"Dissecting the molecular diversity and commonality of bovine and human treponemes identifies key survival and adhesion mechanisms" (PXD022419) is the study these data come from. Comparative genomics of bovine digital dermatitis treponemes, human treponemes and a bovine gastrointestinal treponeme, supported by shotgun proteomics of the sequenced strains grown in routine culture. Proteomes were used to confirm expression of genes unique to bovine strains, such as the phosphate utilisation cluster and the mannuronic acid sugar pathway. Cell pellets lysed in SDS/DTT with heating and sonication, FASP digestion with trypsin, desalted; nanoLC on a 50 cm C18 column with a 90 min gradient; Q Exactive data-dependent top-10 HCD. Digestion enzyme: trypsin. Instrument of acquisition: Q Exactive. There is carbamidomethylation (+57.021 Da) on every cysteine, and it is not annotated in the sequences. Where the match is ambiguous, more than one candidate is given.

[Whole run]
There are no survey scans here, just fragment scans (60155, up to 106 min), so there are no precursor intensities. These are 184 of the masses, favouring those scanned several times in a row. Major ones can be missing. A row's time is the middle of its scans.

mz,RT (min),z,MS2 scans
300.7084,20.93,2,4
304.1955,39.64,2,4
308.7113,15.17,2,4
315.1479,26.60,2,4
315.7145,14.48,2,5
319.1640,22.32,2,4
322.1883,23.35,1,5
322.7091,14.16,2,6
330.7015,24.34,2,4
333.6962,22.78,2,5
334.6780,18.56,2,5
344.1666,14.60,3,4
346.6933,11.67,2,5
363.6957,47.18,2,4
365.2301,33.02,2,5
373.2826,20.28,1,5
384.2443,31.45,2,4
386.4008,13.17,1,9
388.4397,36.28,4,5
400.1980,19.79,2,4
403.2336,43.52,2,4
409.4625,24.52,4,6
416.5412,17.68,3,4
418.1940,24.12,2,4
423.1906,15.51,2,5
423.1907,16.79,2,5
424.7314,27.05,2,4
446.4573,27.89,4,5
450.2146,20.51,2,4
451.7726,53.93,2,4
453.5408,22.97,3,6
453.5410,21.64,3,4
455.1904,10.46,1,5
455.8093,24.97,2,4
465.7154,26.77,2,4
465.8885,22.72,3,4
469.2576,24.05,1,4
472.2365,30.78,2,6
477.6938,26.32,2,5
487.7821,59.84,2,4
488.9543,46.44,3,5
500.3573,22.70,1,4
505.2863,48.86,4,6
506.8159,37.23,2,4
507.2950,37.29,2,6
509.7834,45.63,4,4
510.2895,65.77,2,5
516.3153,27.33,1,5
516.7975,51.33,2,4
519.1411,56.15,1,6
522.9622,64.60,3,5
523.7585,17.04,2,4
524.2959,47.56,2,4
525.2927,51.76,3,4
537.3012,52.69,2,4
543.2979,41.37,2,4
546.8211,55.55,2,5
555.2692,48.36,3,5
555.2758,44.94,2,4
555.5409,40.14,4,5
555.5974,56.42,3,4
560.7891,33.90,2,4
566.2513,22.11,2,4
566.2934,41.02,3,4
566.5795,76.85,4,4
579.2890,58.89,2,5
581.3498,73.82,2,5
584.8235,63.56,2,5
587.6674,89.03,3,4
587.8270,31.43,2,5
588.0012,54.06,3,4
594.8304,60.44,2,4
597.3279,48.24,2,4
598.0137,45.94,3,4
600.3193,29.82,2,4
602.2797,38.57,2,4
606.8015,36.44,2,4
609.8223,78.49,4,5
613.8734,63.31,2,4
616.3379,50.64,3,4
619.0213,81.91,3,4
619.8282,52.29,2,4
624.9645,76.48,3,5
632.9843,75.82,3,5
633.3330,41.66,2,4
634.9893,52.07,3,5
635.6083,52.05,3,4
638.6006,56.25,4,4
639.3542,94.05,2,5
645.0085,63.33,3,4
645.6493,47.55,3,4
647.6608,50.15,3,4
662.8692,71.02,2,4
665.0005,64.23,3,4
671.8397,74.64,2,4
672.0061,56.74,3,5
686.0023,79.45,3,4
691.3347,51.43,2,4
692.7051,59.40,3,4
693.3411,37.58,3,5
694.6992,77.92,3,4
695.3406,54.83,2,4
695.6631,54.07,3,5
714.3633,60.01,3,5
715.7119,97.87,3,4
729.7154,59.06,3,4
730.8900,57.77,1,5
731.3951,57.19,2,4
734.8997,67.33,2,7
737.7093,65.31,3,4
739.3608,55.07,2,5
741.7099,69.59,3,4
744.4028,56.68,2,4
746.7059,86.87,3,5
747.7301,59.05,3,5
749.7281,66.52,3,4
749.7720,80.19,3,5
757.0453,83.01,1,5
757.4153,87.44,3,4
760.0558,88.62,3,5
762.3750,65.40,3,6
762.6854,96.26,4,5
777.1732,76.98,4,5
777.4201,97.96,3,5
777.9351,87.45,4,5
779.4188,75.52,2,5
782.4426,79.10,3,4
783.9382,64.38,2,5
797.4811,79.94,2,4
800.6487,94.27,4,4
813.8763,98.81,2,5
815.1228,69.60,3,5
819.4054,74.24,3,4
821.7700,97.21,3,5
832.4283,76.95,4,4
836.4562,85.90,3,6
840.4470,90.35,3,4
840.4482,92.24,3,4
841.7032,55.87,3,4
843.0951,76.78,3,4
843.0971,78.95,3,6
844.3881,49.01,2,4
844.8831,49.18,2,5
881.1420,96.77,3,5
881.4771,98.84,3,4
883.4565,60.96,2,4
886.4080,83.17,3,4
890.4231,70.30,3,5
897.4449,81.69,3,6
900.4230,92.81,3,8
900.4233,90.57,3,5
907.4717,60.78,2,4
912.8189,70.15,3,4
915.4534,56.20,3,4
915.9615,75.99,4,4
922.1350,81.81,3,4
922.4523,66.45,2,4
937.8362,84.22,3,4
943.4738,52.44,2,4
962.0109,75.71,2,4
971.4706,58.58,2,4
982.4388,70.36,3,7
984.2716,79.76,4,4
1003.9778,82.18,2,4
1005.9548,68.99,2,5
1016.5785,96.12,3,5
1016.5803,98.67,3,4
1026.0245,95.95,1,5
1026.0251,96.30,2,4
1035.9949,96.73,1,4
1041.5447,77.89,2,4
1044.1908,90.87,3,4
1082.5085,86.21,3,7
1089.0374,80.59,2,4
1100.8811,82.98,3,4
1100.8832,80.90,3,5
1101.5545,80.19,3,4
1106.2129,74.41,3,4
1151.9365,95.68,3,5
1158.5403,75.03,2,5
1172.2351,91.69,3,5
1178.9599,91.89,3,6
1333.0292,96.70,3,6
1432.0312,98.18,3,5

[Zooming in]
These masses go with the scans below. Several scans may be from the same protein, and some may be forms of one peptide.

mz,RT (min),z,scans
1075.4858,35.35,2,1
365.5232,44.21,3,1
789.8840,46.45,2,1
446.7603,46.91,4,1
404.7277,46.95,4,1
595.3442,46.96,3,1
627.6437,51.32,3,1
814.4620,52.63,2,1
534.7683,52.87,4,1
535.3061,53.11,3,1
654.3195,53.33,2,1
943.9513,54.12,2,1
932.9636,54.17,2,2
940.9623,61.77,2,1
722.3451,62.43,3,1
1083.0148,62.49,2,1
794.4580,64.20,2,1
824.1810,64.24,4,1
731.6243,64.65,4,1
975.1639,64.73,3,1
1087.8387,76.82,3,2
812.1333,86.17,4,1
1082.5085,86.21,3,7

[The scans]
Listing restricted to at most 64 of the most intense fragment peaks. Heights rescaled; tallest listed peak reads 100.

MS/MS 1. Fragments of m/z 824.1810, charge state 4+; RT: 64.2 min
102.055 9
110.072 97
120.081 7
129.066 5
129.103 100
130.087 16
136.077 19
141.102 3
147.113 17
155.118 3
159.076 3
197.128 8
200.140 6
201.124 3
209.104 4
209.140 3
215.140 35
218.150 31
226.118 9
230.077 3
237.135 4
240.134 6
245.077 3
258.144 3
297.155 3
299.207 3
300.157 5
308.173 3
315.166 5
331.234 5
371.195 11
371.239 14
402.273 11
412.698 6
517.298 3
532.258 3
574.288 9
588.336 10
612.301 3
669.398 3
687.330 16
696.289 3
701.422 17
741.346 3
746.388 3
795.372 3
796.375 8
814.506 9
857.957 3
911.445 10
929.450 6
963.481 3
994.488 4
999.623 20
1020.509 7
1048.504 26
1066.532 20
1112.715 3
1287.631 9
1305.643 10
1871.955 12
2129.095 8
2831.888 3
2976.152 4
Interpretation: EIKGSDEVAHVASVSANNDEEIGKILADAIAK - 90%
Explained peaks:
- 102.055: a1
- 110.072: Imm-H
- 129.103: y1-H2O
- 130.087: y1-NH3
- 147.113: y1
- 159.076: int. AS
- 200.140: y2-H2O
- 201.124: y2-NH3
- 209.104: int. AH
- 209.140: int. HV-CO
- 215.140: a2
- 218.150: y2
- 230.077: int. ND
- 237.135: int. HV
- 245.077: int. DE
- 258.144: b5²⁺
- 299.207: int. IKG
- 300.157: int. EVA
- 308.173: int. VAH
- 331.234: y3
- 371.195: int. LADA
- 402.273: y4
- 517.298: y5
- 574.288: b11-H2O²⁺
- 588.336: y6
- 612.301: b6-H2O
- 701.422: y7
- 741.346: b7-H2O
- 746.388: b15-H2O²⁺
- 814.506: y8
- 911.445: b9-H2O
- 929.450: b9
- 999.623: y10
- 1048.504: b10-H2O
- 1066.532: b10
- 1112.715: y11
- 1305.643: b13-H2O
- 1871.955: y18
- 2129.095: y21

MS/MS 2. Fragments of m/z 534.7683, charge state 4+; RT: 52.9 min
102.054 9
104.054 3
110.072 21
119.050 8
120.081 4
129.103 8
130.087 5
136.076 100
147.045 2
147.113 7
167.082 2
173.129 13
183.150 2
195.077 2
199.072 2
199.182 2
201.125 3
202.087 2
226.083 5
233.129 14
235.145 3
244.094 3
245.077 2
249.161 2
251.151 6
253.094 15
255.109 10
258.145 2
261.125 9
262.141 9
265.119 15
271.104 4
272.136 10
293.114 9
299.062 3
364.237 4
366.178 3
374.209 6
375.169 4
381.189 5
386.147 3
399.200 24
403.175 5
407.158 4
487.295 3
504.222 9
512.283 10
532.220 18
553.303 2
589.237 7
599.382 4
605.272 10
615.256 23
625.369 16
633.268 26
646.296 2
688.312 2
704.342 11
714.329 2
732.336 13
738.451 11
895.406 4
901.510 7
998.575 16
Interpretation: DRMETVYENPYILIHDK - 99%
Explained peaks:
- 102.054: Imm-E
- 104.054: Imm-M
- 110.072: Imm-H
- 129.103: y1-H2O
- 130.087: y1-NH3
- 136.076: Imm-Y
- 147.113: y1
- 173.129: int. TV-CO
- 201.125: int. TV
- 226.083: int. EN-H2O
- 233.129: int. PY-CO
- 244.094: int. EN
- 251.151: int. IH
- 253.094: int. HD
- 255.109: b2-NH3
- 261.125: int. PY
- 262.141: y2
- 265.119: int. YE-CO
- 272.136: b2
- 293.114: int. YE
- 364.237: int. LIH
- 366.178: int. IHD
- 374.209: int. PYI
- 375.169: int. NPY
- 381.189: y3-H2O
- 386.147: b3-NH3
- 399.200: y3
- 403.175: b3
- 407.158: int. YEN
- 487.295: int. PYIL
- 504.222: a4
- 512.283: y4
- 532.220: b4
- 605.272: a5
- 615.256: b5-H2O
- 625.369: y5
- 633.268: b5
- 704.342: a6
- 714.329: b6-H2O
- 732.336: b6
- 738.451: y6
- 895.406: b7
- 901.510: y7
- 998.575: y8

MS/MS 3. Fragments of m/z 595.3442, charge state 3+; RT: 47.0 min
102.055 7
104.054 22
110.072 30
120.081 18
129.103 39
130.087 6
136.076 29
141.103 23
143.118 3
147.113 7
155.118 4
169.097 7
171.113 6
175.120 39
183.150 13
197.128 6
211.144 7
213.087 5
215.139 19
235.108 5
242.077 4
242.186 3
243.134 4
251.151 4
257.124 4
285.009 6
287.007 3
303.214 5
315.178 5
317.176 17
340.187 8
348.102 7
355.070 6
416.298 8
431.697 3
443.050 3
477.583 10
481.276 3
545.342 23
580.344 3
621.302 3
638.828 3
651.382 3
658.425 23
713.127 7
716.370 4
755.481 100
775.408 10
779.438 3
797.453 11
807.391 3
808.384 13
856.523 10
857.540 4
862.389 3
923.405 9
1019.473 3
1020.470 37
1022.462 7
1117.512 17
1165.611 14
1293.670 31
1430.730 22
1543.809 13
Interpretation: EGLKAVAAGMTPLELKR - 99%
Explained peaks:
- 102.055: a1
- 104.054: Imm-M
- 175.120: y1
- 303.214: y2
- 340.187: int. PLE
- 416.298: y3
- 481.276: b5-H2O
- 545.342: y4
- 580.344: b6-H2O
- 651.382: b7-H2O
- 658.425: y5
- 755.481: y6
- 779.438: b9-H2O
- 797.453: b9
- 856.523: y7
Probable co-eluting peptide: EILHQSFRPEFLNR, 3+, precursor 595.99. Ions: b2 243.134, y6 775.408, y9 1165.611, y10 1293.670, y11 1430.730, y12 1543.809

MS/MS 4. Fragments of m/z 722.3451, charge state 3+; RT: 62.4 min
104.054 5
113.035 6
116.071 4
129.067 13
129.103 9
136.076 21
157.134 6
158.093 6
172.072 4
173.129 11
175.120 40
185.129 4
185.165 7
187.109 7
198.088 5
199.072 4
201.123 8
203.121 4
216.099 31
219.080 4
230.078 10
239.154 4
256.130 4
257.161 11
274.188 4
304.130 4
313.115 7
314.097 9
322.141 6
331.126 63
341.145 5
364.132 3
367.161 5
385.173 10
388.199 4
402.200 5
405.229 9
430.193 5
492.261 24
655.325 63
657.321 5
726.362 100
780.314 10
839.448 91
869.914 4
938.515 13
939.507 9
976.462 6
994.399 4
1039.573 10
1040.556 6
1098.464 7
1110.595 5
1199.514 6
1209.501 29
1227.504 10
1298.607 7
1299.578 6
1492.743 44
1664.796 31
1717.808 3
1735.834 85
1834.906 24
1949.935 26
Interpretation: TNDVAGDGTTTATVLAYSMVR, carrying a sodium ion in place of a proton (+21.982 Da) at an undetermined site - 90%
Explained peaks:
- 104.054: Imm-M
- 129.067: int. AG
- 136.076: Imm-Y
- 157.134: int. LA-CO
- 158.093: y1-NH3
- 173.129: int. TV-CO
- 175.120: y1
- 185.129: int. LA
- 198.088: b2-H2O
- 199.072: b2-NH3
- 201.123: int. TV
- 203.121: y3²⁺
- 216.099: b2
- 219.080: int. SM
- 230.078: int. ND
- 257.161: y2-NH3
- 274.188: y2
- 304.130: int. AYS-H2O
- 313.115: b3-H2O
- 314.097: b3-NH3
- 322.141: int. AYS
- 331.126: b3
- 388.199: y3-NH3
- 402.200: a4
- 405.229: y3
- 430.193: b4
- 492.261: y4
- 655.325: y5
- 726.362: y6
- 839.448: y7
- 938.515: y8
- 1039.573: y9
- 1110.595: y10
- 1199.514: a13
- 1209.501: b13-H2O
- 1227.504: b13
- 1664.796: y16
- 1735.834: y17
- 1834.906: y18
- 1949.935: y19

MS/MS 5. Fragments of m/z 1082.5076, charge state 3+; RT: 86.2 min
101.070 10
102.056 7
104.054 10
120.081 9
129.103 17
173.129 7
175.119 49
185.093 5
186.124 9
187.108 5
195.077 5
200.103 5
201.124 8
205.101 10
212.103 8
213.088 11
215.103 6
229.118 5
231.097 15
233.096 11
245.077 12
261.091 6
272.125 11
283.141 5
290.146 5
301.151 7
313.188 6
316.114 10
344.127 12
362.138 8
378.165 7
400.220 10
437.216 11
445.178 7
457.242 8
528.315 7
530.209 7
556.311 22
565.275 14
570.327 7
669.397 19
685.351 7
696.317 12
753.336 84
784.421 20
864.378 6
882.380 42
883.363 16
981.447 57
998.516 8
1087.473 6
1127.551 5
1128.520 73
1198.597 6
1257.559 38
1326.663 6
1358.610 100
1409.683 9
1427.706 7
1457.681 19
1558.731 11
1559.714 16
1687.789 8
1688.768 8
Interpretation: VGKDGVIDVDEAQTMETVTEFVEGMQFDR - 99%
Explained peaks:
- 101.070: Imm-Q
- 102.056: Imm-E
- 104.054: Imm-M
- 120.081: Imm-F
- 129.103: a2
- 173.129: int. TV-CO
- 175.119: y1
- 186.124: int. GK
- 187.108: int. DV-CO
- 200.103: int. AQ
- 201.124: int. TV
- 205.101: int. TM-CO
- 213.088: int. ET-H2O
- 215.103: int. DV
- 229.118: int. ID
- 231.097: int. ET
- 233.096: int. TM
- 245.077: int. DE
- 261.091: int. ME
- 272.125: int. DGV
- 283.141: y4²⁺
- 290.146: y2
- 301.151: int. GKD
- 316.114: int. DEA
- 344.127: int. TME-H2O
- 362.138: int. TME
- 378.165: int. TEF
- 400.220: b4
- 437.216: y3
- 457.242: b5
- 528.315: a6
- 556.311: b6
- 565.275: y4
- 669.397: b7
- 696.317: y5
- 753.336: y6
- 784.421: b8
- 882.380: y7
- 981.447: y8
- 998.516: b10
- 1127.551: b11
- 1128.520: y9
- 1198.597: b12
- 1257.559: y10
- 1326.663: b13
- 1358.610: y11
- 1409.683: b14-H2O
- 1427.706: b14
- 1457.681: y12
- 1687.789: b16

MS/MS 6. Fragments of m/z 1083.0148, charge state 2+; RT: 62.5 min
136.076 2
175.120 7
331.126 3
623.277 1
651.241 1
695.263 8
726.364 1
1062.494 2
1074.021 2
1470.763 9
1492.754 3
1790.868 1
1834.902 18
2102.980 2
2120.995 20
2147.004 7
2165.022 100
Interpretation: TNDVAGDGTTTATVLAYSMVR + a sodium ion in place of a proton (+21.982 Da) (site open) - 40%
Explained peaks:
- 136.076: Imm-Y
- 175.120: y1
- 331.126: b3
- 695.263: b7
- 726.364: y6
- 1470.763: y14
- 1834.902: y18
- 2165.022: prec

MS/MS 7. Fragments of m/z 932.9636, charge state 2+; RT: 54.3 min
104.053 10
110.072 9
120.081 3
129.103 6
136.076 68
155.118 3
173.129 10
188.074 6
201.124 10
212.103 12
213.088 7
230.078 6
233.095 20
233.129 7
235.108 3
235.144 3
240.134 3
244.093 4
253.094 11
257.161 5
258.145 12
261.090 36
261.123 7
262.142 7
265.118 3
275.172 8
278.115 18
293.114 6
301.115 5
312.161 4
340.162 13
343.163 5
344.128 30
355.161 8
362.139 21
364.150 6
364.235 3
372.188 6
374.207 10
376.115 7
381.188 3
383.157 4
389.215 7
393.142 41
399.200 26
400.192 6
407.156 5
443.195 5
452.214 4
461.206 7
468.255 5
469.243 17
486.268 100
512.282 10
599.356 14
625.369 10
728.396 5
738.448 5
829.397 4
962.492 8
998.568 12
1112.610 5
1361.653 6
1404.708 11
Relative to scan 2, the neutral mass is about 271.13 Da lighter. The peaks in common include scan 2's y2, y3, y4, y5, y6 and y8. Shifted by that mass: that scan's b4 to 261.090 (b2 here), b5 to 362.139 (b3 here), b6 to 461.206 (b4 here).
Interpretation: METVYENPYILIHDK - 99%
Explained peaks:
- 104.053: Imm-M
- 110.072: Imm-H
- 129.103: y1-H2O
- 136.076: Imm-Y
- 233.095: a2
- 261.090: b2
- 262.142: y2
- 344.128: b3-H2O
- 362.139: b3
- 364.235: int. LIH
- 374.207: int. PYI
- 381.188: y3-H2O
- 399.200: y3
- 407.156: int. YEN
- 443.195: b4-H2O
- 461.206: b4
- 512.282: y4
- 625.369: y5
- 738.448: y6
- 998.568: y8
- 1112.610: y9
- 1404.708: y11
Probable co-eluting peptide: YNDIGNEVSFEIPNQK, 2+, precursor 933.95. Ions: y2 275.172, b2 278.115, y3 389.215, b3 393.142, y4 486.268, y5 599.356, y6 728.396, y8 962.492

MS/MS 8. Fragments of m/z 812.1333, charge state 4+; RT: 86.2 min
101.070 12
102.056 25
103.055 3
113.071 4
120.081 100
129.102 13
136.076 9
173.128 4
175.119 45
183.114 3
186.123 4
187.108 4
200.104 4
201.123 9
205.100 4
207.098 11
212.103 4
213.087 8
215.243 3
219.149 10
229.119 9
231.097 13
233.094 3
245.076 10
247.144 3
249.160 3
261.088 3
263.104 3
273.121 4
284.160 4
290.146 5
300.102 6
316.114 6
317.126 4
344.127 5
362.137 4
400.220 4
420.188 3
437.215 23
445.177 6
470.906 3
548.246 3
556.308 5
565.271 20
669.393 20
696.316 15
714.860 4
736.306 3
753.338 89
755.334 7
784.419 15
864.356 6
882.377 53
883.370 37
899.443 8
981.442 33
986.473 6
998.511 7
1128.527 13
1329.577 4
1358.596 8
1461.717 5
Same neutral mass as scan 5, in a different charge state and at about the same time. The peaks in common include scan 5's y3, y4, y5, y6, y7, y8, y9 and y11.
Interpretation: VGKDGVIDVDEAQTMETVTEFVEGMQFDR - 99%
Explained peaks:
- 101.070: Imm-Q
- 102.056: Imm-E
- 120.081: Imm-F
- 129.102: a2
- 173.128: int. TV-CO
- 175.119: y1
- 183.114: int. TV-H2O
- 186.123: int. GK
- 200.104: int. AQ
- 201.123: int. TV
- 205.100: int. TM-CO
- 213.087: int. ET-H2O
- 219.149: int. FV-CO
- 229.119: int. ID
- 231.097: int. ET
- 233.094: int. TM
- 245.076: int. DE
- 247.144: int. FV
- 261.088: int. ME
- 263.104: int. FD
- 273.121: y2-NH3
- 290.146: y2
- 316.114: int. DEA
- 317.126: int. GMQ
- 344.127: int. TME-H2O
- 362.137: int. TME
- 400.220: b4
- 420.188: y3-NH3
- 437.215: y3
- 548.246: y4-NH3
- 556.308: b6
- 565.271: y4
- 669.393: b7
- 696.316: y5
- 736.306: y6-NH3
- 753.338: y6
- 784.419: b8
- 864.356: y7-H2O
- 882.377: y7
- 981.442: y8
- 986.473: b19-NH3²⁺
- 998.511: b10
- 1128.527: y9
- 1358.596: y11

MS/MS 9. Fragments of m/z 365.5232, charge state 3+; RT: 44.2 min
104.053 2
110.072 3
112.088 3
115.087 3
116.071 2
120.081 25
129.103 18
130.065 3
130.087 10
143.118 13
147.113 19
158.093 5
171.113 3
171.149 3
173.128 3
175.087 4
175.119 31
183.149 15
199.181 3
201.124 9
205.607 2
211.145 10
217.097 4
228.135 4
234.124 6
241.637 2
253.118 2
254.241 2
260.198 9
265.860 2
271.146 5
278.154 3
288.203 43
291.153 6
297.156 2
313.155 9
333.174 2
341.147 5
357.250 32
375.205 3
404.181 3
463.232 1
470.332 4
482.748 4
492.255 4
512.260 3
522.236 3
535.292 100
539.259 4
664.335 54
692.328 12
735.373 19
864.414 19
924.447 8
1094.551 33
Interpretation: AVAIAVEDIR and a calcium ion in place of two protons (+37.947 Da), position not fixed by the fragments - 90%
Explained peaks:
- 112.088: Imm-R-NH3
- 143.118: a2
- 158.093: y1-NH3
- 171.113: b2
- 175.119: y1
- 288.203: y2
- 512.260: y9²⁺
- 664.335: a7
- 692.328: b7
- 924.447: y8
- 1094.551: prec

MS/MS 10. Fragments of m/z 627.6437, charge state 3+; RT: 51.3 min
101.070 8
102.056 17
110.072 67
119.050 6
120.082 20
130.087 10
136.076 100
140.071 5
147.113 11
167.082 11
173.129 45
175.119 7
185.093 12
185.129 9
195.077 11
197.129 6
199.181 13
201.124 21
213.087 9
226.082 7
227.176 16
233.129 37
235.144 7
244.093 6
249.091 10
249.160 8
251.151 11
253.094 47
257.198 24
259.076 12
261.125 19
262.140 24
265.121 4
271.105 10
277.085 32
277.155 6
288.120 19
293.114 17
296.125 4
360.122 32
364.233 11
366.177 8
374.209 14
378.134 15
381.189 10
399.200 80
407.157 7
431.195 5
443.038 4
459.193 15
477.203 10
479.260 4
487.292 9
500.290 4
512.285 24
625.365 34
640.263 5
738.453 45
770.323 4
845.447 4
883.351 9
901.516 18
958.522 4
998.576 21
Against scan 7, this peptide measures about 16.00 Da heavier. The peaks in common include that scan's y2, y3, y4, y5, y6 and y8. Shifted by that mass: scan 7's b2 to 277.085, b3 to 378.134, b4 to 477.203.
Interpretation: M[Oxidation]ETVYENPYILIHDK - 99%
Explained peaks:
- 102.056: Imm-E
- 110.072: Imm-H
- 130.087: y1-NH3
- 136.076: Imm-Y
- 147.113: y1
- 173.129: int. TV-CO
- 199.181: int. IL-CO
- 201.124: int. TV
- 213.087: b2-CH4SO
- 226.082: int. EN-H2O
- 227.176: int. IL
- 233.129: int. PY-CO
- 244.093: int. EN
- 249.091: a2
- 249.160: int. YI-CO
- 251.151: int. IH
- 253.094: int. HD
- 259.076: b2-H2O
- 261.125: int. PY
- 262.140: y2
- 265.121: int. YE-CO
- 277.085: b2
- 277.155: int. YI
- 293.114: int. YE
- 360.122: b3-H2O
- 364.233: int. LIH
- 366.177: int. IHD
- 374.209: int. PYI
- 378.134: b3
- 381.189: y3-H2O
- 399.200: y3
- 407.157: int. YEN
- 459.193: b4-H2O
- 477.203: b4
- 479.260: int. LIHD
- 487.292: int. PYIL
- 512.285: y4
- 625.365: y5
- 640.263: b5
- 738.453: y6
- 883.351: b7
- 901.516: y7
- 998.576: y8

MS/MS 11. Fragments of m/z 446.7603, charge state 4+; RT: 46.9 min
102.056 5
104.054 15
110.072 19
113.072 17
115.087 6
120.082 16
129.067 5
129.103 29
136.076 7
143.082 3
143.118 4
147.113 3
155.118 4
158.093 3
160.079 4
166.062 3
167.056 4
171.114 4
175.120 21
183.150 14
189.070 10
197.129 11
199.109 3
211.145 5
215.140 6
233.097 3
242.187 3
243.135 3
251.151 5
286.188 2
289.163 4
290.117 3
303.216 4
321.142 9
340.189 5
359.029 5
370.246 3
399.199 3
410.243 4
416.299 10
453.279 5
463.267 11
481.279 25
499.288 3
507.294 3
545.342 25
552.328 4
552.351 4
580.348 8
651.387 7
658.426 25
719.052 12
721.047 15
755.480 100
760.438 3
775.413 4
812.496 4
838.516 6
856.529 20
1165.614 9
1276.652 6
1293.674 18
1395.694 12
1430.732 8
The same neutral mass as scan 3, at another charge and at about the same time. The peaks in common include scan 3's y1, y2, y3, y4, y5, y6 and y7.
Interpretation: EGLKAVAAGMTPLELKR - 99%
Explained peaks:
- 102.056: a1
- 104.054: Imm-M
- 115.087: int. AA-CO
- 129.067: int. AG
- 143.082: int. AA
- 143.118: int. GL-CO
- 158.093: y1-NH3
- 171.114: int. GL
- 175.120: y1
- 183.150: int. PL-CO
- 189.070: int. GM
- 199.109: int. TP
- 211.145: int. PL
- 233.097: int. MT
- 242.187: int. LK
- 286.188: y2-NH3
- 290.117: int. GMT
- 303.216: y2
- 340.189: int. PLE
- 370.246: int. GLKA
- 410.243: b4-H2O
- 416.299: y3
- 481.279: b5-H2O
- 499.288: b5
- 545.342: y4
- 552.328: y16³⁺
- 580.348: b6-H2O
- 651.387: b7-H2O
- 658.426: y5
- 755.480: y6
- 838.516: y7-H2O
- 856.529: y7
Probable co-eluting peptide: EILHQSFRPEFLNR, 4+, precursor 447.24. Ions: b2 243.135, y2 289.163, y6 775.413, y9 1165.614, y10 1293.674, y11 1430.732

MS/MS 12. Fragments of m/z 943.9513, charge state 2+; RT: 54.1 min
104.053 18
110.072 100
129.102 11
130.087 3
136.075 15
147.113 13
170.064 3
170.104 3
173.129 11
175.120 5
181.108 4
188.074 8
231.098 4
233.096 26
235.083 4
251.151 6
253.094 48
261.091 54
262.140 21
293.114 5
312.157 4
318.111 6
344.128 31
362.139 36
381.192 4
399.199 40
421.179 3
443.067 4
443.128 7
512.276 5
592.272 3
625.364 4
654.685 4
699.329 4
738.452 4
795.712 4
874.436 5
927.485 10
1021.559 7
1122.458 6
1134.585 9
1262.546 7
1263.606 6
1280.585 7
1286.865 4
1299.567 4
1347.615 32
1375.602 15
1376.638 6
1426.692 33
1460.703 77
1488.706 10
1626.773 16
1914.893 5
Compared with scan 7, the neutral mass is about 21.98 Da heavier. The peaks in common include that scan's b2, b3, y2, y3, y4, y5 and y6. Shifted by that mass: that scan's y11 to 1426.692.
Interpretation: METVYENPYILIHDK and a sodium ion in place of a proton (+21.982 Da), position not fixed by the fragments - 90%
Explained peaks:
- 104.053: Imm-M
- 110.072: Imm-H
- 129.102: y1-H2O
- 130.087: y1-NH3
- 136.075: Imm-Y
- 147.113: y1
- 231.098: int. ET
- 233.096: a2
- 251.151: int. IH
- 253.094: int. HD
- 261.091: b2
- 262.140: y2
- 344.128: b3-H2O
- 362.139: b3
- 381.192: y3-H2O
- 399.199: y3
- 512.276: y4
- 625.364: y5
- 738.452: y6
- 1262.546: b10
- 1426.692: y11
- 1460.703: a12
- 1488.706: b12

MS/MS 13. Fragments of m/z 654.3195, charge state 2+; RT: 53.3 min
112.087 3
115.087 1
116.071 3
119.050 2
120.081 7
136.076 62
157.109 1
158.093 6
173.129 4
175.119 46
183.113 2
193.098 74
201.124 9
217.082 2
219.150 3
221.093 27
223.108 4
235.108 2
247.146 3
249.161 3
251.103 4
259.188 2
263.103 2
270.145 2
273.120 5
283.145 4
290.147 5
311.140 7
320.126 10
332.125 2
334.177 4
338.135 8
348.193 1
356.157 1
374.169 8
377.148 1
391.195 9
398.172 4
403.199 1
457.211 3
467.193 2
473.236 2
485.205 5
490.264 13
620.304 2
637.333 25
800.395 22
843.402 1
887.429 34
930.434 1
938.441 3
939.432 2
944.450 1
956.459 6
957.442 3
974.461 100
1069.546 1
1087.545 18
Interpretation: GYISSYFVTDR - 99%
Explained peaks:
- 112.087: Imm-R-NH3
- 120.081: Imm-F
- 136.076: Imm-Y
- 157.109: y1-H2O
- 158.093: y1-NH3
- 173.129: int. IS-CO
- 175.119: y1
- 183.113: int. IS-H2O
- 193.098: a2
- 201.124: int. IS
- 217.082: int. TD
- 219.150: int. FV-CO
- 221.093: b2
- 223.108: int. SY-CO
- 247.146: int. FV
- 251.103: int. SY
- 273.120: y2-NH3
- 283.145: int. YF-CO
- 290.147: y2
- 311.140: int. YF
- 320.126: int. SSY-H2O
- 334.177: b3
- 338.135: int. SSY
- 348.193: int. FVT
- 374.169: y3-NH3
- 391.195: y3
- 398.172: int. SYF
- 403.199: b4-H2O
- 473.236: y4-NH3
- 485.205: int. SSYF
- 490.264: y4
- 620.304: y5-NH3
- 637.333: y5
- 800.395: y6
- 887.429: y7
- 956.459: y8-H2O
- 957.442: y8-NH3
- 974.461: y8
- 1087.545: y9

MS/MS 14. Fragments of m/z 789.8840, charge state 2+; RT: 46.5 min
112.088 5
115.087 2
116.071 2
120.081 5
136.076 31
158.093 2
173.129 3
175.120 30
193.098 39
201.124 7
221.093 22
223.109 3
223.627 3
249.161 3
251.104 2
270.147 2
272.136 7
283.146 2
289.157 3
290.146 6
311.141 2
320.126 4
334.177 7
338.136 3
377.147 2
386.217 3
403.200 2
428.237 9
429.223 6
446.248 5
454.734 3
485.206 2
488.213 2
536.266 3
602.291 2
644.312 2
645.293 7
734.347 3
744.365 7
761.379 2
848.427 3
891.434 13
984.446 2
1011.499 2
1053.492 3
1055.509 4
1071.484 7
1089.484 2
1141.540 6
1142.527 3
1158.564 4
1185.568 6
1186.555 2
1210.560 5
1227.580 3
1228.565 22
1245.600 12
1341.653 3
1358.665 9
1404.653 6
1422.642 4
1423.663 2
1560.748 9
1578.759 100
Relative to scan 13, this peptide measures about 271.13 Da heavier. Shared peaks include that scan's b2, b3, y1 and y2. Moved by the same mass: scan 13's y7 to 1158.564 (y9 here), y8 to 1245.600 (y10 here), y9 to 1358.665 (y11 here).
Interpretation: GYISSYFVTDRDR - 99%
Explained peaks:
- 112.088: Imm-R-NH3
- 120.081: Imm-F
- 136.076: Imm-Y
- 158.093: y1-NH3
- 173.129: int. IS-CO
- 175.120: y1
- 193.098: a2
- 201.124: int. IS
- 221.093: b2
- 223.109: int. SY-CO
- 251.104: int. SY
- 272.136: y2-H2O
- 283.146: int. YF-CO
- 290.146: y2
- 311.141: int. YF
- 320.126: int. SSY-H2O
- 334.177: b3
- 338.136: int. SSY
- 403.200: b4-H2O
- 428.237: y3-H2O
- 429.223: y3-NH3
- 446.248: y3
- 454.734: y7²⁺
- 485.206: int. SSYF
- 488.213: int. TDRD
- 536.266: y8²⁺
- 644.312: y5-H2O
- 645.293: y5-NH3
- 744.365: y6-NH3
- 891.434: y7-NH3
- 1141.540: y9-NH3
- 1158.564: y9
- 1227.580: y10-H2O
- 1228.565: y10-NH3
- 1245.600: y10
- 1341.653: y11-NH3
- 1358.665: y11
- 1404.653: b12
- 1578.759: prec

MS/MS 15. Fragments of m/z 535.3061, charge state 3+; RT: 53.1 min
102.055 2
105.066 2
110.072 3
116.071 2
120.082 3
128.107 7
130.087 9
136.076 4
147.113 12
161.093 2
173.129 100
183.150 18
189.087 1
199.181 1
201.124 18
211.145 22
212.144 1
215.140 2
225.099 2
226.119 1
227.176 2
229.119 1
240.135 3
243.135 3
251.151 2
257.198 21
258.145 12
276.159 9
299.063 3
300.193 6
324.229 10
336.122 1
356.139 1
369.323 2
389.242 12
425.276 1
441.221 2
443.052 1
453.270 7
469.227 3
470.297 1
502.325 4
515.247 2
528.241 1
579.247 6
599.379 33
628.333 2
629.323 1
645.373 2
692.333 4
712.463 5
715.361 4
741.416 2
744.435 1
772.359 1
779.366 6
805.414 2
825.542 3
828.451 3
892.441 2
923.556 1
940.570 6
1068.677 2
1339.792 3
Interpretation: SISTM[Oxidation]KDLLPLLEK - 99%
Explained peaks:
- 102.055: Imm-E
- 130.087: y1-NH3
- 147.113: y1
- 161.093: int. ST-CO
- 173.129: a2
- 183.150: int. LP-CO
- 189.087: int. ST
- 199.181: int. LL-CO
- 201.124: b2
- 211.145: int. LP
- 215.140: int. LE-CO
- 227.176: int. LL
- 229.119: int. DL
- 243.135: int. LE
- 258.145: y2-H2O
- 276.159: y2
- 300.193: y5²⁺
- 324.229: int. LLP
- 336.122: int. STM[Oxidation]
- 389.242: y3
- 453.270: int. PLLE
- 470.297: int. KDLL
- 502.325: y4
- 599.379: y5
- 712.463: y6
- 715.361: b7-CH4SO
- 779.366: b7
- 825.542: y7
- 828.451: b8-CH4SO
- 892.441: b8
- 923.556: y8-NH3
- 940.570: y8
- 1068.677: y9
- 1339.792: y12-CH4SO

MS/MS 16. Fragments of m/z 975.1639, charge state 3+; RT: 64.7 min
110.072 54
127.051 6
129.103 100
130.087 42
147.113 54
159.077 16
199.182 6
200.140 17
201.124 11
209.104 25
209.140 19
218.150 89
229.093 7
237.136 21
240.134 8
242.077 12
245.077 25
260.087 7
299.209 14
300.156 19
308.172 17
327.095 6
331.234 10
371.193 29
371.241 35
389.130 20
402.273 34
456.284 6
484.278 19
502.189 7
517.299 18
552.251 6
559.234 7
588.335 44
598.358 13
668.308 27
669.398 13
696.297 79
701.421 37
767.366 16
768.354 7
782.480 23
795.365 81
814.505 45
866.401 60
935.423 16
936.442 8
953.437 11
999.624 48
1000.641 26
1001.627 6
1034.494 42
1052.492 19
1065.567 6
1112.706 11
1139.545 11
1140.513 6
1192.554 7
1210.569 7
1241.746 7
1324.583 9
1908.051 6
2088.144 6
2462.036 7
Against scan 1, this peptide measures about 370.23 Da lighter. Shared peaks include scan 1's y3, y4, y5, y6, y7, y8, y10 and y11. Moved by the same mass: scan 1's b9 to 559.234 (b6 here), b10 to 696.297 (b7 here).
Interpretation: GSDEVAHVASVSANNDEEIGKILADAIAK - 99%
Explained peaks:
- 110.072: Imm-H
- 127.051: b2-H2O
- 129.103: y1-H2O
- 130.087: y1-NH3
- 147.113: y1
- 159.077: int. AS
- 200.140: y2-H2O
- 201.124: y2-NH3
- 209.104: int. AH
- 209.140: int. HV-CO
- 218.150: y2
- 229.093: int. NN
- 237.136: int. HV
- 242.077: b3-H2O
- 245.077: int. DE
- 260.087: b3
- 299.209: int. IGK
- 300.156: int. EVA
- 308.172: int. VAH
- 331.234: y3
- 371.193: int. LADA
- 389.130: b4
- 402.273: y4
- 517.299: y5
- 559.234: b6
- 588.335: y6
- 696.297: b7
- 701.421: y7
- 767.366: a8
- 795.365: b8
- 814.505: y8
- 866.401: b9
- 935.423: b10-H2O
- 953.437: b10
- 999.624: y10
- 1034.494: b11-H2O
- 1112.706: y11
- 1139.545: b12
- 1192.554: b13-H2O
- 1210.569: b13
- 1241.746: y12

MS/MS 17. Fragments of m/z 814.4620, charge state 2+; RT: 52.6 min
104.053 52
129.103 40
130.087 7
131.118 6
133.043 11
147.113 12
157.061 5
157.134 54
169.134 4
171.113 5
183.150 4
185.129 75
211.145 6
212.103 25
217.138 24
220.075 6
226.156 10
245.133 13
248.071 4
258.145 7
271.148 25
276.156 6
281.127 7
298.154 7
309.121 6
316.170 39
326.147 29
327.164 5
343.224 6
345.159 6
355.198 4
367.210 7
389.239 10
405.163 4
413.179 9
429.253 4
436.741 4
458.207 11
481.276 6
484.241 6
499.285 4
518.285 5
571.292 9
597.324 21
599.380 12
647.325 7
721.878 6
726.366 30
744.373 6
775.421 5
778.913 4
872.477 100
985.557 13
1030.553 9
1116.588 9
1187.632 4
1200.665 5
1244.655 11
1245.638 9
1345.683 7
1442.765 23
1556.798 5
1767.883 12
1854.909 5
Relative to scan 3, this peptide measures about 156.10 Da lighter. Shifted by that mass: that scan's y2 to 147.113 (y1 here), y4 to 389.239 (y3 here), y6 to 599.380 (y5 here).
Interpretation: EGLKAVAAGMTPLELK - 85%
Explained peaks:
- 104.053: Imm-M
- 129.103: y1-H2O
- 130.087: y1-NH3
- 147.113: y1
- 389.239: y3
- 481.276: b5-H2O
- 499.285: b5
- 599.380: y5
- 1030.553: y10
- 1200.665: y12
Probable co-eluting peptide: ALMLCSPNNPTGAMIPKEELEK, 3+, precursor 815.07. Ions: b2 185.129, y2 276.156, b3 316.170, b4 429.253, y4 518.285, y5 647.325, y6 775.421, y7 872.477, y8 985.557, y10 1187.632, y11 1244.655, y14 1556.798, y16 1767.883

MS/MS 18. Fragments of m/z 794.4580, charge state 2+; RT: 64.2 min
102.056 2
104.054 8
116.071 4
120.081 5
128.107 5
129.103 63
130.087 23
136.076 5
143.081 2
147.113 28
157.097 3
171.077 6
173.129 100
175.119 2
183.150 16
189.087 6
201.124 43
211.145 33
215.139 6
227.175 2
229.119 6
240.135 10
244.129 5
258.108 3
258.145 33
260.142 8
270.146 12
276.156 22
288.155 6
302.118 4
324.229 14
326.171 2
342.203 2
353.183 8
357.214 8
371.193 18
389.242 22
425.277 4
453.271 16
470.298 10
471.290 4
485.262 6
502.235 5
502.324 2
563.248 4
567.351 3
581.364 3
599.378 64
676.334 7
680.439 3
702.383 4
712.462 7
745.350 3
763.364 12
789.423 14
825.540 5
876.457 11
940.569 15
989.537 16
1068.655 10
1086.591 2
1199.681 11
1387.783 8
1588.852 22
Compared with scan 15, the neutral mass is about 16.00 Da lighter. Recurring here: scan 15's y2, y3, y4, y5, y6, y7, y8 and y9. Shifted by that mass: that scan's b7 to 763.364, b8 to 876.457.
Interpretation: SISTMKDLLPLLEK - 99%
Explained peaks:
- 102.056: Imm-E
- 104.054: Imm-M
- 129.103: y1-H2O
- 130.087: y1-NH3
- 147.113: y1
- 171.077: int. ST-H2O
- 173.129: a2
- 183.150: int. LP-CO
- 189.087: int. ST
- 201.124: b2
- 211.145: int. LP
- 227.175: int. LL
- 229.119: int. DL
- 244.129: int. KD
- 258.145: y2-H2O
- 260.142: int. MK
- 270.146: b3-H2O
- 276.156: y2
- 288.155: b3
- 324.229: int. LLP
- 342.203: int. DLL
- 357.214: int. KDL
- 371.193: b4-H2O
- 389.242: y3
- 453.271: int. PLLE
- 470.298: int. KDLL
- 502.235: b5-H2O
- 502.324: y4
- 581.364: y5-H2O
- 599.378: y5
- 712.462: y6
- 745.350: b7-H2O
- 763.364: b7
- 825.540: y7
- 876.457: b8
- 940.569: y8
- 989.537: b9
- 1068.655: y9
- 1086.591: b10
- 1199.681: b11
- 1387.783: y12

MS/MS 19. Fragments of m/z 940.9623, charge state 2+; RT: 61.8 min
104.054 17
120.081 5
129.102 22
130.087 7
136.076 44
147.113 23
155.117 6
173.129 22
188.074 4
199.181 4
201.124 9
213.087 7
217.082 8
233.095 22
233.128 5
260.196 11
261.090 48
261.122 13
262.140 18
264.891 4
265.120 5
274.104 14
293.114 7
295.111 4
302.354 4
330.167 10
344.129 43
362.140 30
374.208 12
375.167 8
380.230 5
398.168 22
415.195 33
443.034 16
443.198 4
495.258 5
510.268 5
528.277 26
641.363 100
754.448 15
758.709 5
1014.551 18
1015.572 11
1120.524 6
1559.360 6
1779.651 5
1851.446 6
Compared with scan 7, the neutral mass is about 16.00 Da heavier. The peaks in common include scan 7's b2, b3 and y2. Shifted by that mass: that scan's y3 to 415.195, y4 to 528.277, y5 to 641.363, y6 to 754.448, y8 to 1014.551.
Interpretation: METVYENPYILIH[Oxidation]DK - 90%
Explained peaks:
- 104.054: Imm-M
- 129.102: y1-H2O
- 130.087: y1-NH3
- 136.076: Imm-Y
- 147.113: y1
- 173.129: int. TV-CO
- 201.124: int. TV
- 233.095: a2
- 233.128: int. PY-CO
- 261.090: b2
- 261.122: int. PY
- 262.140: y2
- 265.120: int. YE-CO
- 293.114: int. YE
- 330.167: int. ETV
- 344.129: b3-H2O
- 362.140: b3
- 374.208: int. PYI
- 375.167: int. NPY
- 380.230: int. LIH[Oxidation]
- 398.168: y3-NH3
- 415.195: y3
- 443.198: b4-H2O
- 495.258: int. LIH[Oxidation]D
- 510.268: y4-H2O
- 528.277: y4
- 641.363: y5
- 754.448: y6
- 1014.551: y8

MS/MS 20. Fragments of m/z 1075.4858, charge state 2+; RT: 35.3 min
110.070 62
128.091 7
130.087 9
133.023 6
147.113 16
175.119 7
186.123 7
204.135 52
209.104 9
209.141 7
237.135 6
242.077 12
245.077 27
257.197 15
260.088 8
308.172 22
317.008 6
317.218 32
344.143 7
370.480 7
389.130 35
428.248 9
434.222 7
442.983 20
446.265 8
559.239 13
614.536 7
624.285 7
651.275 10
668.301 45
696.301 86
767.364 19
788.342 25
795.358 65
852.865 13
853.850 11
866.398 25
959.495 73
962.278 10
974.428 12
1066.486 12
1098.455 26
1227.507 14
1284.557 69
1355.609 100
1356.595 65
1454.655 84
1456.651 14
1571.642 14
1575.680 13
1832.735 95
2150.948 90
Compared with scan 16, the neutral mass is about 773.51 Da lighter. Recurring here: that scan's b3, b4, b6, b7, b8, b9 and y1.
Interpretation: GSDEVAHVASVSANNDEEIGK with a sodium ion in place of a proton (+21.982 Da); the site is not settled - 90%
Explained peaks:
- 110.070: Imm-H
- 130.087: y1-NH3
- 147.113: y1
- 186.123: y2-H2O
- 204.135: y2
- 209.104: int. AH
- 209.141: int. HV-CO
- 237.135: int. HV
- 242.077: b3-H2O
- 245.077: int. DE
- 260.088: b3
- 308.172: int. VAH
- 317.218: y3
- 389.130: b4
- 428.248: y4-H2O
- 446.265: y4
- 559.239: b6
- 668.301: a7
- 696.301: b7
- 788.342: b16²⁺
- 795.358: b8
- 852.865: b17²⁺
- 866.398: b9
- 1066.486: prec-H2O²⁺
- 1098.455: y10
- 1284.557: y12
- 1355.609: y13
- 1454.655: y14
- 1575.680: b16

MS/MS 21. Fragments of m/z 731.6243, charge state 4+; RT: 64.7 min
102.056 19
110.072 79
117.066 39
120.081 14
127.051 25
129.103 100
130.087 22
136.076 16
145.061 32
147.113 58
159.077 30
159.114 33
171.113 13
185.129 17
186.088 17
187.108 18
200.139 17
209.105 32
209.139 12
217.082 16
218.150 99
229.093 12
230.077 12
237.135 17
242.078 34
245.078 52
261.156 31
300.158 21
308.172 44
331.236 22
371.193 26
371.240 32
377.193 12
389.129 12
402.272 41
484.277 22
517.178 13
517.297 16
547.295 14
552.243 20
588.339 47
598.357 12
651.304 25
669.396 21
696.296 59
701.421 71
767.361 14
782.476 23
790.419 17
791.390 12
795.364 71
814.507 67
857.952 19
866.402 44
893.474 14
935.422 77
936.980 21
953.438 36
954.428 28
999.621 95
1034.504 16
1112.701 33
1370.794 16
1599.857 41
Same neutral mass as scan 16, in a different charge state and at about the same time. Shared peaks include that scan's y3, y4, y5, y6, y7, y8, y10 and y11.
Interpretation: GSDEVAHVASVSANNDEEIGKILADAIAK - 99%
Explained peaks:
- 102.056: Imm-E
- 110.072: Imm-H
- 117.066: a2
- 127.051: b2-H2O
- 129.103: y1-H2O
- 130.087: y1-NH3
- 145.061: b2
- 147.113: y1
- 159.077: int. AS
- 159.114: int. SV-CO
- 171.113: int. VA
- 185.129: int. LA
- 186.088: int. AN
- 187.108: int. SV
- 200.139: y2-H2O
- 209.105: int. AH
- 209.139: int. HV-CO
- 217.082: int. DE-CO
- 218.150: y2
- 229.093: int. NN
- 230.077: int. ND
- 237.135: int. HV
- 242.078: b3-H2O
- 245.078: int. DE
- 300.158: int. EVA
- 308.172: int. VAH
- 331.236: y3
- 371.193: int. LADA
- 389.129: b4
- 402.272: y4
- 517.297: y5
- 588.339: y6
- 696.296: b7
- 701.421: y7
- 795.364: b8
- 814.507: y8
- 866.402: b9
- 935.422: b10-H2O
- 953.438: b10
- 999.621: y10
- 1112.701: y11
- 1370.794: y13
- 1599.857: y15

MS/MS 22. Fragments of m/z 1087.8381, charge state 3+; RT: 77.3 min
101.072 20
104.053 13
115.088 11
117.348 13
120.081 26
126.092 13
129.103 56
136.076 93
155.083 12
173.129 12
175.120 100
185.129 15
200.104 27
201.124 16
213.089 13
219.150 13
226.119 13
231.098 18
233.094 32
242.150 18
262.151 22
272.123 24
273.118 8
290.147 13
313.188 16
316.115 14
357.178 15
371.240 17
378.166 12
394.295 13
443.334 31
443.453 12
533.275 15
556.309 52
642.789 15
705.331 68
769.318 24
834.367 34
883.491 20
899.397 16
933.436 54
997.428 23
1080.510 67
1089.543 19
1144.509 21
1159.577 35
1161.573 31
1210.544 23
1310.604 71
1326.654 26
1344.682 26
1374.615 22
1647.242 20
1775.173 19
Relative to scan 8, the neutral mass is about 15.99 Da heavier. Shared peaks include scan 8's b6, y1 and y2. Shifted by that mass: that scan's y6 to 769.318, y8 to 997.428, y9 to 1144.509.
Interpretation: VGKDGVIDVDEAQTMETVTEFVEGM[Oxidation]QFDR - 90%
Explained peaks:
- 101.072: Imm-Q
- 104.053: Imm-M
- 120.081: Imm-F
- 129.103: a2
- 175.120: y1
- 272.123: int. DGV
- 273.118: y2-NH3
- 290.147: y2
- 316.115: int. DEA
- 378.166: int. TEF
- 556.309: b6
- 705.331: y6-CH4SO
- 769.318: y6
- 883.491: b9
- 997.428: y8
- 1080.510: y9-CH4SO
- 1144.509: y9
- 1310.604: y11-CH4SO
- 1326.654: b13
- 1374.615: y11

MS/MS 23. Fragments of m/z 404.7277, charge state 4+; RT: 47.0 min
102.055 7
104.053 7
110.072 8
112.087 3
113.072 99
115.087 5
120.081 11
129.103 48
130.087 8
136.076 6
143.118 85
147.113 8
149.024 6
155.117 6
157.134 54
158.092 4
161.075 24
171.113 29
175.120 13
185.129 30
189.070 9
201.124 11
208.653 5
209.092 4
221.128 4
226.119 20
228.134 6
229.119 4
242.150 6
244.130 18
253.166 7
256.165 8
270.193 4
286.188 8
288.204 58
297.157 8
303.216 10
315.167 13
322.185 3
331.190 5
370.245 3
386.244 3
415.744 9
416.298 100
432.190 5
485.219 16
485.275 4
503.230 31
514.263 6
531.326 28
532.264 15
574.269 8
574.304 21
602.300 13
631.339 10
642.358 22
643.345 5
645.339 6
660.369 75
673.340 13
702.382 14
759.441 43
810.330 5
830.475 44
Interpretation: GMDKAVAIAVEDIRK - 99%
Explained peaks:
- 102.055: Imm-E
- 104.053: Imm-M
- 112.087: Imm-R-NH3
- 129.103: y1-H2O
- 130.087: y1-NH3
- 143.118: int. AV-CO
- 147.113: y1
- 157.134: int. AI-CO
- 161.075: a2
- 171.113: int. AV
- 185.129: int. AI
- 189.070: b2
- 201.124: int. VE-CO
- 208.653: y3²⁺
- 229.119: int. VE
- 242.150: int. AVA
- 244.130: int. DK
- 256.165: int. AIA
- 270.193: int. IR
- 286.188: y2-NH3
- 303.216: y2
- 315.167: int. DKA
- 370.245: int. KAVA
- 415.744: y7²⁺
- 416.298: y3
- 432.190: b4
- 485.219: b5-H2O
- 503.230: b5
- 514.263: int. EDIR
- 531.326: y4
- 574.304: a6
- 602.300: b6
- 642.358: y5-H2O
- 643.345: y5-NH3
- 645.339: a7
- 660.369: y5
- 673.340: b7
- 759.441: y6
- 830.475: y7

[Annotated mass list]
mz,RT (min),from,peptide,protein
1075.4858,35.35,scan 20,GSDEVAHVASVSANNDEEIGK + a sodium ion in place of a proton (+21.982 Da) (site open),groL
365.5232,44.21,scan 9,AVAIAVEDIR with a calcium ion in place of two protons (+37.947 Da) (unlocalised),groL
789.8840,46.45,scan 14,GYISSYFVTDRDR,groL
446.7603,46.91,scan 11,EGLKAVAAGMTPLELKR,groL
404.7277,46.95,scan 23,GMDKAVAIAVEDIRK,groL
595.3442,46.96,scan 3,EGLKAVAAGMTPLELKR,groL
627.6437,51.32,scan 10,M[Oxidation]ETVYENPYILIHDK,groL
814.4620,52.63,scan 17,EGLKAVAAGMTPLELK,groL
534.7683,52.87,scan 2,DRMETVYENPYILIHDK,groL
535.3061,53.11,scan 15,SISTM[Oxidation]KDLLPLLEK,groL
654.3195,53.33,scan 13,GYISSYFVTDR,groL
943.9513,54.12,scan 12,METVYENPYILIHDK + a sodium ion in place of a proton (+21.982 Da) (site open),groL
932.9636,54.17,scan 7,METVYENPYILIHDK,groL
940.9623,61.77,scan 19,METVYENPYILIH[Oxidation]DK,groL
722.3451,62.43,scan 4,TNDVAGDGTTTATVLAYSMVR + a sodium ion in place of a proton (+21.982 Da) (site open),groL
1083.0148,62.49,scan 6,"TNDVAGDGTTTATVLAYSMVR, carrying a sodium ion in place of a proton (+21.982 Da) at an undetermined site (only a guess)","groL, if the peptide is right"
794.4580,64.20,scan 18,SISTMKDLLPLLEK,groL
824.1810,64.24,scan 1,EIKGSDEVAHVASVSANNDEEIGKILADAIAK,groL
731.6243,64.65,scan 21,GSDEVAHVASVSANNDEEIGKILADAIAK,groL
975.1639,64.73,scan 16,GSDEVAHVASVSANNDEEIGKILADAIAK,groL
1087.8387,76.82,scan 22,VGKDGVIDVDEAQTMETVTEFVEGM[Oxidation]QFDR,groL
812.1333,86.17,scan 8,VGKDGVIDVDEAQTMETVTEFVEGMQFDR,groL
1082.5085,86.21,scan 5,VGKDGVIDVDEAQTMETVTEFVEGMQFDR,groL

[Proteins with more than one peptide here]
- Scans 1, 2, 3, 4, 5, 7, 8, 9, 10, 11, 12, 13, 14, 15, 16, 17, 18, 19, 20, 21, 22 and 23: 14 peptides of Chaperonin GroEL (groL, A0A0B7GQ81, Treponema phagedenis). These scans cover residues 80-132 and 136-238 of its 544 residues. Scan 6 may belong here too.